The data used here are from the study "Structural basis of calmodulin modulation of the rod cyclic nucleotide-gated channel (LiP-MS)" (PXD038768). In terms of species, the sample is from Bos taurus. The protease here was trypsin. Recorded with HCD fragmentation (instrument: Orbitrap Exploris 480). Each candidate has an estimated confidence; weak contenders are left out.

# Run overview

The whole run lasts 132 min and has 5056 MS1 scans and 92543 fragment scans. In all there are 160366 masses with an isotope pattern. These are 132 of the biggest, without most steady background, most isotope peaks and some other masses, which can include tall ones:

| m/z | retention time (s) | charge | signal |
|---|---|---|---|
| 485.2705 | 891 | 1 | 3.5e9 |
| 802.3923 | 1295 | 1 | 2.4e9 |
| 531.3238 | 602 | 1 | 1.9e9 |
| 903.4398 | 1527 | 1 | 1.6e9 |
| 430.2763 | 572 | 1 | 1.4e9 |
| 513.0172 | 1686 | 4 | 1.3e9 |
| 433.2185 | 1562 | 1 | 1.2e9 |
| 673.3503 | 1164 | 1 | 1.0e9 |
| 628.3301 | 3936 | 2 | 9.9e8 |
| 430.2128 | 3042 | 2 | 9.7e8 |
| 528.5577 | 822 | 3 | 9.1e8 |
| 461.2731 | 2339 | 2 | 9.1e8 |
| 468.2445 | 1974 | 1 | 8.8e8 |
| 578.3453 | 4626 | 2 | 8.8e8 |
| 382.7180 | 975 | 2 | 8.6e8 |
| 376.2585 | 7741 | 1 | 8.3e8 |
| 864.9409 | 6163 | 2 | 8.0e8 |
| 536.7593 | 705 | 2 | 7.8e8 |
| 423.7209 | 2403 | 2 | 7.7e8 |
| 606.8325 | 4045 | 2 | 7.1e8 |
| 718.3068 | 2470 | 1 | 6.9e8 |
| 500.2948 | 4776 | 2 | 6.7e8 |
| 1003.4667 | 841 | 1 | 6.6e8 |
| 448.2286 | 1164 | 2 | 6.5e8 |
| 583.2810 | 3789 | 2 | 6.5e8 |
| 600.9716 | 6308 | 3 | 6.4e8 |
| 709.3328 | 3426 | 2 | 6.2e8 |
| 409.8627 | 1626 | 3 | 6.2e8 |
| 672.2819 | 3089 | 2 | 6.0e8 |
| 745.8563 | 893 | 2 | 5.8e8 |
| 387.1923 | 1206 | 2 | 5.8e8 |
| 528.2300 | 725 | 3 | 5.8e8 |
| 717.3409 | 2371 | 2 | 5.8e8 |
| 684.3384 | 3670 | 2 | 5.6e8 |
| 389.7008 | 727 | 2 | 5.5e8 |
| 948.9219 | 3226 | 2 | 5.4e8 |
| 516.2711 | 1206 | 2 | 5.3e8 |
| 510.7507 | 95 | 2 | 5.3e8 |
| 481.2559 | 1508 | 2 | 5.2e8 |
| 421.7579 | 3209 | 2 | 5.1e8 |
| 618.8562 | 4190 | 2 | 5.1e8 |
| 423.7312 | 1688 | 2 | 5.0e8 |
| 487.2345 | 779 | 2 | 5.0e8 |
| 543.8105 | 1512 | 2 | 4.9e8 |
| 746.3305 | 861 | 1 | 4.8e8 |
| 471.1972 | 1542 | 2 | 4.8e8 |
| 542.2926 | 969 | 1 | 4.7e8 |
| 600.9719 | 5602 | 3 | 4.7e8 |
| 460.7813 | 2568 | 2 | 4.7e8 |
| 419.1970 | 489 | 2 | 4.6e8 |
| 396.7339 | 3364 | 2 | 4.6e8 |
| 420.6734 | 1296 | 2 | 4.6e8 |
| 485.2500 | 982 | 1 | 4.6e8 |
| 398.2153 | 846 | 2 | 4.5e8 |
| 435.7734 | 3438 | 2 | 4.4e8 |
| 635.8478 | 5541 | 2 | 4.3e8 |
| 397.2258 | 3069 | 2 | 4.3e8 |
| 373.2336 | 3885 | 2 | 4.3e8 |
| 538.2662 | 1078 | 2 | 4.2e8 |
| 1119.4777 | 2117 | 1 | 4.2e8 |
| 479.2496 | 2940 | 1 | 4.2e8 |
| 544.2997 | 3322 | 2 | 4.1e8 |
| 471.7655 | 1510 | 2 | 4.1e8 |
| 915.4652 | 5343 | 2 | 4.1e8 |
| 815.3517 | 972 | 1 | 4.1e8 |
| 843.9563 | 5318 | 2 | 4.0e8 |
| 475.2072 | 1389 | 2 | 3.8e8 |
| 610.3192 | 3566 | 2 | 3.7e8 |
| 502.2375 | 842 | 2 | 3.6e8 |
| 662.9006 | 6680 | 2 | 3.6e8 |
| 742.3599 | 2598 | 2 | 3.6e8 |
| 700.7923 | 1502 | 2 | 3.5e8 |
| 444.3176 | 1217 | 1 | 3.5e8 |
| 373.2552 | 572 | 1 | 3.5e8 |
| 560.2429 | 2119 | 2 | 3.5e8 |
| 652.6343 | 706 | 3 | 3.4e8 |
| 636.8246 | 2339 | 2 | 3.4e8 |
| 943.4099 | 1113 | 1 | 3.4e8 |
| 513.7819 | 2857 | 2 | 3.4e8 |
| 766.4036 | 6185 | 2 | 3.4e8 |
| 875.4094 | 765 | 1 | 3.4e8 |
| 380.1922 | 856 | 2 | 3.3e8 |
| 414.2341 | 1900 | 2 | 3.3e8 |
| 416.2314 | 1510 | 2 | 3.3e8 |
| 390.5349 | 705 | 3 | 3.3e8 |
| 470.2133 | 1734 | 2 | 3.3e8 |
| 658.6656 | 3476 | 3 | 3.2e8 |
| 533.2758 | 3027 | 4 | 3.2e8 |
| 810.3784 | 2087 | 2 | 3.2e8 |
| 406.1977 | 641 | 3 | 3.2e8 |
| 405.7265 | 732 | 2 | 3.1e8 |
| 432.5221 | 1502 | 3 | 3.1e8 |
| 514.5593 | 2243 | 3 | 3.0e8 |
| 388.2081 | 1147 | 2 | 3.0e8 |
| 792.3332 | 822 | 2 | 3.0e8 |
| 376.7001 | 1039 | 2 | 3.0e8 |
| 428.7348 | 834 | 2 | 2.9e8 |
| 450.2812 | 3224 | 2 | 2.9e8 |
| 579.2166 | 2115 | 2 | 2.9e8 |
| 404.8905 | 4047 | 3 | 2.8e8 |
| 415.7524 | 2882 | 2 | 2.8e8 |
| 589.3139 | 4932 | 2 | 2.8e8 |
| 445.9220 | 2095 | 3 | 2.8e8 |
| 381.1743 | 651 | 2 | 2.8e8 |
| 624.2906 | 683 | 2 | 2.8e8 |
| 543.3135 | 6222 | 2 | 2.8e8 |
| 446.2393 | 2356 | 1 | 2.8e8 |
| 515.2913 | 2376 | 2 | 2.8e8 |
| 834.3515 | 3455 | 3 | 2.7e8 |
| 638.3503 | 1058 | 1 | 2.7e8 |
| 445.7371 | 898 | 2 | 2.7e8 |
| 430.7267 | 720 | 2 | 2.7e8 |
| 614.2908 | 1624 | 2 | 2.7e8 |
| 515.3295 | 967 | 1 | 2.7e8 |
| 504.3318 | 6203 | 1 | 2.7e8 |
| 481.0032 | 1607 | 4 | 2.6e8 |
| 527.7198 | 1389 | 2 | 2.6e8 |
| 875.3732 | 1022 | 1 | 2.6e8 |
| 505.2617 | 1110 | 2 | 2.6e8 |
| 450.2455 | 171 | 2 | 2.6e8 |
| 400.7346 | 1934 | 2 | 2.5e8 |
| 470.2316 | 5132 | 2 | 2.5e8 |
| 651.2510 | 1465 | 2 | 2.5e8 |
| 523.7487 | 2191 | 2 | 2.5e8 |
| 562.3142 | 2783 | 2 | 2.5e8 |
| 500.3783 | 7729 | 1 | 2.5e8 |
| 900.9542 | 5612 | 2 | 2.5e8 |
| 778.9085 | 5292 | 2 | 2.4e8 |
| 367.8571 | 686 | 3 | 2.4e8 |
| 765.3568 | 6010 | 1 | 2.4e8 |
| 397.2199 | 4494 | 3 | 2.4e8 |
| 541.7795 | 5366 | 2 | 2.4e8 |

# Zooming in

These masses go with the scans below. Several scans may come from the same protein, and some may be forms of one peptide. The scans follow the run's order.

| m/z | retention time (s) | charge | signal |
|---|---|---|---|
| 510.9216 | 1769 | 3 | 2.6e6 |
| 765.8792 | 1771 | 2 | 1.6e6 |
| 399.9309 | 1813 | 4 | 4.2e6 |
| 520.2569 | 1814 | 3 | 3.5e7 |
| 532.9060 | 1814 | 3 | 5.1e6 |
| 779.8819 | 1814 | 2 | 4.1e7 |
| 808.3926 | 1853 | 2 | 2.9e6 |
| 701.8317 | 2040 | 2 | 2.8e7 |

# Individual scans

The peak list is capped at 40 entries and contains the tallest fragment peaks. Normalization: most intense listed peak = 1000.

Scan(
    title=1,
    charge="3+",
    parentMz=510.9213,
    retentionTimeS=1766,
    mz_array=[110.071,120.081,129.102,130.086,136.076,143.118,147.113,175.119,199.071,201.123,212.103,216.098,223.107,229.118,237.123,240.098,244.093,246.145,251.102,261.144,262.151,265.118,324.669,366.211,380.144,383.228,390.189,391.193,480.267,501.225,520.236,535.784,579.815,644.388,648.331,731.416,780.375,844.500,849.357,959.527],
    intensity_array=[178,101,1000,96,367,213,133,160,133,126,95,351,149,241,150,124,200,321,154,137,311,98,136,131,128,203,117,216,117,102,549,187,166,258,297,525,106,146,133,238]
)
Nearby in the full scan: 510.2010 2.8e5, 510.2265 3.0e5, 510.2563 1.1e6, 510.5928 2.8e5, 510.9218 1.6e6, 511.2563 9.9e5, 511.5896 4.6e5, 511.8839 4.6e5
Suggested sequence: NEEAQDLSGGVQRK [0.99]
What each peak is: 129.102 [y1-H2O] | 130.086 [y1-NH3] | 147.113 [y1] | 216.098 [a2] | 244.093 [b2] | 366.211 [y7^2+] | 480.267 [y9^2+] | 535.784 [y10-NH3^2+] | 579.815 [y11^2+] | 644.388 [y6] | 731.416 [y7] | 844.500 [y8] | 959.527 [y9]

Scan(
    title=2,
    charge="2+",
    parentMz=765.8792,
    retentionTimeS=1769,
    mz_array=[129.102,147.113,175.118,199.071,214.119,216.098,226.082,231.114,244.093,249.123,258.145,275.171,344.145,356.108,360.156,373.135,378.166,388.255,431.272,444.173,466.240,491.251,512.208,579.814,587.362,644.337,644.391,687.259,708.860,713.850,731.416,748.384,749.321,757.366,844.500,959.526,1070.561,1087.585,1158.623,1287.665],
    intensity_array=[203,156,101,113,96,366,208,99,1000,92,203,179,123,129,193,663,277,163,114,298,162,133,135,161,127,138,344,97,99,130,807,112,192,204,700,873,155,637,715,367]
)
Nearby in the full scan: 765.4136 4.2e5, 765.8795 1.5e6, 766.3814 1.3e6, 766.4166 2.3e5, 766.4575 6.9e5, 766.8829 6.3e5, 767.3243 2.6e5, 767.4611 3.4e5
The same neutral mass as scan 1, in a different charge state and at about the same time. Recurring here: that scan's b2, y1, y7, y8, y9 and y11^2+.
Suggested sequence: NEEAQDLSGGVQRK [0.98]
What each peak is: 129.102 [y1-H2O] | 147.113 [y1] | 214.119 [GGV internal] | 216.098 [a2] | 226.082 [b2-H2O] | 244.093 [b2] | 258.145 [LSG internal] | 356.108 [b3-NH3] | 373.135 [b3] | 431.272 [y3] | 444.173 [b4] | 579.814 [y11^2+] | 587.362 [y5] | 644.337 [y12^2+] | 687.259 [b6] | 708.860 [y13^2+] | 731.416 [y7] | 757.366 [precursor-NH3^2+] | 844.500 [y8] | 959.526 [y9] | 1070.561 [y10-NH3] | 1087.585 [y10] | 1158.623 [y11] | 1287.665 [y12]

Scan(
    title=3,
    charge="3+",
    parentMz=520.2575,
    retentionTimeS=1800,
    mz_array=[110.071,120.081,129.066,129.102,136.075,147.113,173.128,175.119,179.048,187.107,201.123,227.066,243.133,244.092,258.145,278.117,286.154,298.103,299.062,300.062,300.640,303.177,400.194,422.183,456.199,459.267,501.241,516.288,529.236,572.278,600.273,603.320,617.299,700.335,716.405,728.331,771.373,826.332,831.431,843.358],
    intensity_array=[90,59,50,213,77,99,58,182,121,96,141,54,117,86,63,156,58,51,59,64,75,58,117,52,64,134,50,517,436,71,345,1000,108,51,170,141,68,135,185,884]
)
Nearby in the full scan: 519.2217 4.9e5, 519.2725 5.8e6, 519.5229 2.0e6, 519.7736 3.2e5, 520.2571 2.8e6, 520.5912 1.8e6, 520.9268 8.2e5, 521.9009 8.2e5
Suggested sequence: RNEEAQDLSGGVQR [0.99]
What each peak is: 173.128 [LS-CO internal] | 175.119 [y1] | 201.123 [LS internal] | 244.092 [NE internal] | 258.145 [LSG internal] | 286.154 [y2-NH3] | 300.640 [b5^2+] | 303.177 [y2] | 400.194 [b3] | 422.183 [b7^2+] | 459.267 [y4] | 501.241 [a4] | 516.288 [y5] | 529.236 [b4] | 572.278 [a5] | 600.273 [b5] | 603.320 [y6] | 700.335 [a6] | 716.405 [y7] | 728.331 [b6] | 826.332 [b7-NH3] | 831.431 [y8] | 843.358 [b7]

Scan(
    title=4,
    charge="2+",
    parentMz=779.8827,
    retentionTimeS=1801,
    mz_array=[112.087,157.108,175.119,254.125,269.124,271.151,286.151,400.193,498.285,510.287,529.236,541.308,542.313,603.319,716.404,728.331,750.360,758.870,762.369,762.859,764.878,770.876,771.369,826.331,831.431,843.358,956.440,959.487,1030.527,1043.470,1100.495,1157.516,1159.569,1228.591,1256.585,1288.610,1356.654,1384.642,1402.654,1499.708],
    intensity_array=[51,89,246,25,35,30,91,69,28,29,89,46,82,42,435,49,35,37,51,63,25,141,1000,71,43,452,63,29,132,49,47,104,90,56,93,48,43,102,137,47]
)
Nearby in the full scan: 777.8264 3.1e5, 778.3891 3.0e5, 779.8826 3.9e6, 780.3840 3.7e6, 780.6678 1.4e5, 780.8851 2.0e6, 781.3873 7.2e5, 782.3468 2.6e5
Same neutral mass as scan 3, in a different charge state and at about the same time. Shared peaks include scan 3's b3, b4, b6, b7, y1, y6, y7 and y8.
Suggested sequence: RNEEAQDLSGGVQR [0.99]
What each peak is: 112.087 [imm. R-NH3] | 157.108 [y1-H2O] | 175.119 [y1] | 254.125 [b2-NH3] | 271.151 [b2] | 286.151 [y2-NH3] | 400.193 [b3] | 529.236 [b4] | 603.319 [y6] | 716.404 [y7] | 728.331 [b6] | 770.876 [precursor-H2O^2+] | 771.369 [precursor-NH3^2+] | 826.331 [b7-NH3] | 831.431 [y8] | 843.358 [b7] | 956.440 [b8] | 959.487 [y9] | 1030.527 [y10] | 1043.470 [b9] | 1100.495 [b10] | 1157.516 [b11] | 1159.569 [y11] | 1228.591 [a12] | 1256.585 [b12] | 1288.610 [y12] | 1356.654 [a13] | 1384.642 [b13] | 1402.654 [y13]

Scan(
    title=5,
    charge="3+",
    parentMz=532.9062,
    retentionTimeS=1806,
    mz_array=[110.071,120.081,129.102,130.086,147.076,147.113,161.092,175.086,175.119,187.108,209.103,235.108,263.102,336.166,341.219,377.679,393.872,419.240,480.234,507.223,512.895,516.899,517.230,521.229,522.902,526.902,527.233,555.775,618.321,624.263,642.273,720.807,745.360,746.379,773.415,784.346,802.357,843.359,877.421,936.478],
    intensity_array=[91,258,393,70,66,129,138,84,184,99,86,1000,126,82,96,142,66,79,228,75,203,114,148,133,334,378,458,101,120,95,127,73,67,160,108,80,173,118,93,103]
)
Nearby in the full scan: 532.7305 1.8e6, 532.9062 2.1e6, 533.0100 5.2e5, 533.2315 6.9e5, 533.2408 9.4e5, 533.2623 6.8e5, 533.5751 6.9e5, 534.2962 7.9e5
Suggested sequence: no peptide assigned

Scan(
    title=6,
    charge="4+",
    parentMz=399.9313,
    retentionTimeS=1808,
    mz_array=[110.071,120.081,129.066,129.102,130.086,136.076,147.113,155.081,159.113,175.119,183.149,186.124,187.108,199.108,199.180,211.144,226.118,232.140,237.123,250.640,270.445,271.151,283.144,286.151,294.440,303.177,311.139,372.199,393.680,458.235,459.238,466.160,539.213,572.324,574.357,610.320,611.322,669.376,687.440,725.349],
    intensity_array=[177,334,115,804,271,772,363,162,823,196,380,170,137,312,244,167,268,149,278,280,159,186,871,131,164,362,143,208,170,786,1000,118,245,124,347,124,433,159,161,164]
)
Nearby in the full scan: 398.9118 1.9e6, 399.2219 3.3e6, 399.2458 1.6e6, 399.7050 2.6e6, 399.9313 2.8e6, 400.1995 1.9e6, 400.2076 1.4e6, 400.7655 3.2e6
Suggested sequence: none found

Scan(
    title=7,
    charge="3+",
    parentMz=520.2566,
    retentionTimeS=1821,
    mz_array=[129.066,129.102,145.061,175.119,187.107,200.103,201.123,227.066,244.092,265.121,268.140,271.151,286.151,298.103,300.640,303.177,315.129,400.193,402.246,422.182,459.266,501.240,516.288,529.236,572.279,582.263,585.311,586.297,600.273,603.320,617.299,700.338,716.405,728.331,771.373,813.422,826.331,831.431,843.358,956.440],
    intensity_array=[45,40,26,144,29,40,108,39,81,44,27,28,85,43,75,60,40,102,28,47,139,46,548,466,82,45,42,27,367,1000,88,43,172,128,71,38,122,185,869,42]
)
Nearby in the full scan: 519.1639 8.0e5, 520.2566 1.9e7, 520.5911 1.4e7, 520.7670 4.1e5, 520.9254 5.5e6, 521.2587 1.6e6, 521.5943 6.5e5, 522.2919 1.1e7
Same precursor as scan 3 and at about the same time. The peaks in common include that scan's b7^2+, y1, y2, y4, y5, y6, y7 and y8.
Suggested sequence: RNEEAQDLSGGVQR [0.99]
What each peak is: 145.061 [SG internal] | 175.119 [y1] | 200.103 [AQ internal] | 201.123 [LS internal] | 244.092 [NE internal] | 265.121 [b4^2+] | 271.151 [b2] | 286.151 [y2-NH3] | 300.640 [b5^2+] | 303.177 [y2] | 315.129 [AQD internal] | 400.193 [b3] | 402.246 [y3] | 422.182 [b7^2+] | 459.266 [y4] | 501.240 [a4] | 516.288 [y5] | 529.236 [b4] | 572.279 [a5] | 582.263 [b5-H2O] | 585.311 [y6-H2O] | 586.297 [y6-NH3] | 600.273 [b5] | 603.320 [y6] | 700.338 [a6] | 716.405 [y7] | 728.331 [b6] | 813.422 [y8-H2O] | 826.331 [b7-NH3] | 831.431 [y8] | 843.358 [b7] | 956.440 [b8]

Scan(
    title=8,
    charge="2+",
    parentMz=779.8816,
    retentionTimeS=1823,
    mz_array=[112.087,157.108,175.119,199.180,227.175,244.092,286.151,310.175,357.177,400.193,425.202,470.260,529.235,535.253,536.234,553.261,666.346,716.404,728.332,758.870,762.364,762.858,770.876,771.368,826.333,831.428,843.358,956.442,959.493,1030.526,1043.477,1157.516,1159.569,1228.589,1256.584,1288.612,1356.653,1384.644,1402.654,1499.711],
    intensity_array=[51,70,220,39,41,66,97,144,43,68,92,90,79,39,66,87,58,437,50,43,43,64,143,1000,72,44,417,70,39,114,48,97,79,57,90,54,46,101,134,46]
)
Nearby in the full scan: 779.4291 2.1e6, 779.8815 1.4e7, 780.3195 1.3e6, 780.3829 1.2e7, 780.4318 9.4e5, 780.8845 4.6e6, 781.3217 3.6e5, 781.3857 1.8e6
The same neutral mass as scan 7, in a different charge state and at about the same time. The peaks in common include that scan's b3, b4, b6, b7, b8, y1, y7 and y8.
Suggested sequence: RNEEAQDLSGGVQR [0.99]
What each peak is: 112.087 [imm. R-NH3] | 157.108 [y1-H2O] | 175.119 [y1] | 244.092 [NE internal] | 286.151 [y2-NH3] | 357.177 [QDL internal] | 400.193 [b3] | 529.235 [b4] | 716.404 [y7] | 728.332 [b6] | 770.876 [precursor-H2O^2+] | 771.368 [precursor-NH3^2+] | 826.333 [b7-NH3] | 831.428 [y8] | 843.358 [b7] | 956.442 [b8] | 959.493 [y9] | 1030.526 [y10] | 1043.477 [b9] | 1157.516 [b11] | 1159.569 [y11] | 1228.589 [a12] | 1256.584 [b12] | 1288.612 [y12] | 1356.653 [a13] | 1384.644 [b13] | 1402.654 [y13]

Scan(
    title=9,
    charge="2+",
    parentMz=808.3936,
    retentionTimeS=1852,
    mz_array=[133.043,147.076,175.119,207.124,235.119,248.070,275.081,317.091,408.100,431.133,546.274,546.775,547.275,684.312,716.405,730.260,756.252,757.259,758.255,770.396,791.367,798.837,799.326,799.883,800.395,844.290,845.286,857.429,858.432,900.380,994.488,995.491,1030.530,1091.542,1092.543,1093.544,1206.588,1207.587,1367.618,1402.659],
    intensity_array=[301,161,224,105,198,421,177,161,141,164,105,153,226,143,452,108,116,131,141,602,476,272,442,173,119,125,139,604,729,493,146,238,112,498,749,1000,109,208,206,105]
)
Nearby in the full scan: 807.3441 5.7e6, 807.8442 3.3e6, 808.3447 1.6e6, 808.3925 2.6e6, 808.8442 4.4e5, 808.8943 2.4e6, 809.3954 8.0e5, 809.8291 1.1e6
Suggested sequence: [Carbamidomethyl]-RNEEAQDLSGGVQR [0.35]; alternatively something unlisted [0.65]
What each peak is: 175.119 [y1] | 716.405 [y7] | 799.883 [precursor-NH3^2+] | 900.380 [b7] | 1030.530 [y10] | 1402.659 [y13]

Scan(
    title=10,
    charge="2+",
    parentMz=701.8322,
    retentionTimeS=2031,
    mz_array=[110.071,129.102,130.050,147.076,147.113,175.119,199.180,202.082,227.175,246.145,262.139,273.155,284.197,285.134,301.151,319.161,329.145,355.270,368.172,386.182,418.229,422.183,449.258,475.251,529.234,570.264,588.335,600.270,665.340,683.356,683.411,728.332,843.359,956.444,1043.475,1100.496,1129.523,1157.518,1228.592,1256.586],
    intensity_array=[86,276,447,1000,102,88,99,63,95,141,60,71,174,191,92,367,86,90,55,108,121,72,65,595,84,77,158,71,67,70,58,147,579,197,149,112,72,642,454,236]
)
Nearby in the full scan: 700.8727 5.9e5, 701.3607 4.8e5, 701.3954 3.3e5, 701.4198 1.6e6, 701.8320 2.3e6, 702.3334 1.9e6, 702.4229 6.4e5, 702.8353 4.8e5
Compared with scan 7, this peptide measures about 156.10 Da lighter. The peaks in common include scan 7's b4, b5, b6, b7, b7^2+ and b8. Shifted by that mass: scan 7's y2 to 147.076 (y1 here), y3 to 246.145 (y2 here).
Suggested sequence: RNEEAQDLSGGVQ [0.99]
What each peak is: 130.050 [y1-NH3] | 147.076 [y1] | 202.082 [SGG internal] | 246.145 [y2] | 301.151 [SGGV internal] | 329.145 [EAQ internal] | 422.183 [b7^2+] | 529.234 [b4] | 600.270 [b5] | 728.332 [b6] | 843.359 [b7] | 956.444 [b8] | 1043.475 [b9] | 1100.496 [b10] | 1129.523 [a11] | 1157.518 [b11] | 1228.592 [a12] | 1256.586 [b12]

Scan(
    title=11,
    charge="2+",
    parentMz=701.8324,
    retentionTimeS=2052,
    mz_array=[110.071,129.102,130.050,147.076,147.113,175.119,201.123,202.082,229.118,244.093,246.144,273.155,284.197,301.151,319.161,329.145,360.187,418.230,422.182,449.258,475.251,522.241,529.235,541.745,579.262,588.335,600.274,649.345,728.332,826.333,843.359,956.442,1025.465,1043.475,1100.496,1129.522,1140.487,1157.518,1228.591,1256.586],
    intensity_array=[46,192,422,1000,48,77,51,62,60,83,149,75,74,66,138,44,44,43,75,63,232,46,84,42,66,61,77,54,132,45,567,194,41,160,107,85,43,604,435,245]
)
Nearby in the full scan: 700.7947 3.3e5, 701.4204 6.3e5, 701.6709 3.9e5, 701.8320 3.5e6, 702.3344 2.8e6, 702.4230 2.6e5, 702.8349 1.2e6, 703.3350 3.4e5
Same precursor as scan 10 and at about the same time. Recurring here: that scan's b7^2+, b8, b9, b10, b11, b12, y1 and y2.
Suggested sequence: RNEEAQDLSGGVQ [0.99]
What each peak is: 130.050 [y1-NH3] | 147.076 [y1] | 201.123 [LS internal] | 202.082 [SGG internal] | 229.118 [y2-NH3] | 244.093 [NE internal] | 246.144 [y2] | 301.151 [SGGV internal] | 329.145 [EAQ internal] | 360.187 [y4] | 422.182 [b7^2+] | 522.241 [b9^2+] | 529.235 [b4] | 541.745 [b10-H2O^2+] | 579.262 [b11^2+] | 600.274 [b5] | 728.332 [b6] | 826.333 [b7-NH3] | 843.359 [b7] | 956.442 [b8] | 1025.465 [b9-H2O] | 1043.475 [b9] | 1100.496 [b10] | 1129.522 [a11] | 1140.487 [b11-NH3] | 1157.518 [b11] | 1228.591 [a12] | 1256.586 [b12]

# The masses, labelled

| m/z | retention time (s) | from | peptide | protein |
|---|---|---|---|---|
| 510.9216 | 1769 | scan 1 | NEEAQDLSGGVQRK | ABCA4 |
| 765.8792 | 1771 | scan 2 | NEEAQDLSGGVQRK | ABCA4 |
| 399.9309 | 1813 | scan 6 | unknown | - |
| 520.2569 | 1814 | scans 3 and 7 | RNEEAQDLSGGVQR | ABCA4 |
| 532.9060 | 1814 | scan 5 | unknown | - |
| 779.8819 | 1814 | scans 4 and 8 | RNEEAQDLSGGVQR | ABCA4 |
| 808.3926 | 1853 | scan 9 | [Carbamidomethyl]-RNEEAQDLSGGVQR (only a guess) | ABCA4, if the peptide is right |
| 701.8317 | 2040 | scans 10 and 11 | RNEEAQDLSGGVQ | ABCA4 |

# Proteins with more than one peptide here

- Scans 1, 2, 3, 4, 7, 8, 10 and 11: 3 peptides of Retinal-specific phospholipid-transporting ATPase ABCA4 (ABCA4, F1MWM0). These scans cover residues 1055-1069 of its 2281 residues. Scan 9 may belong here too.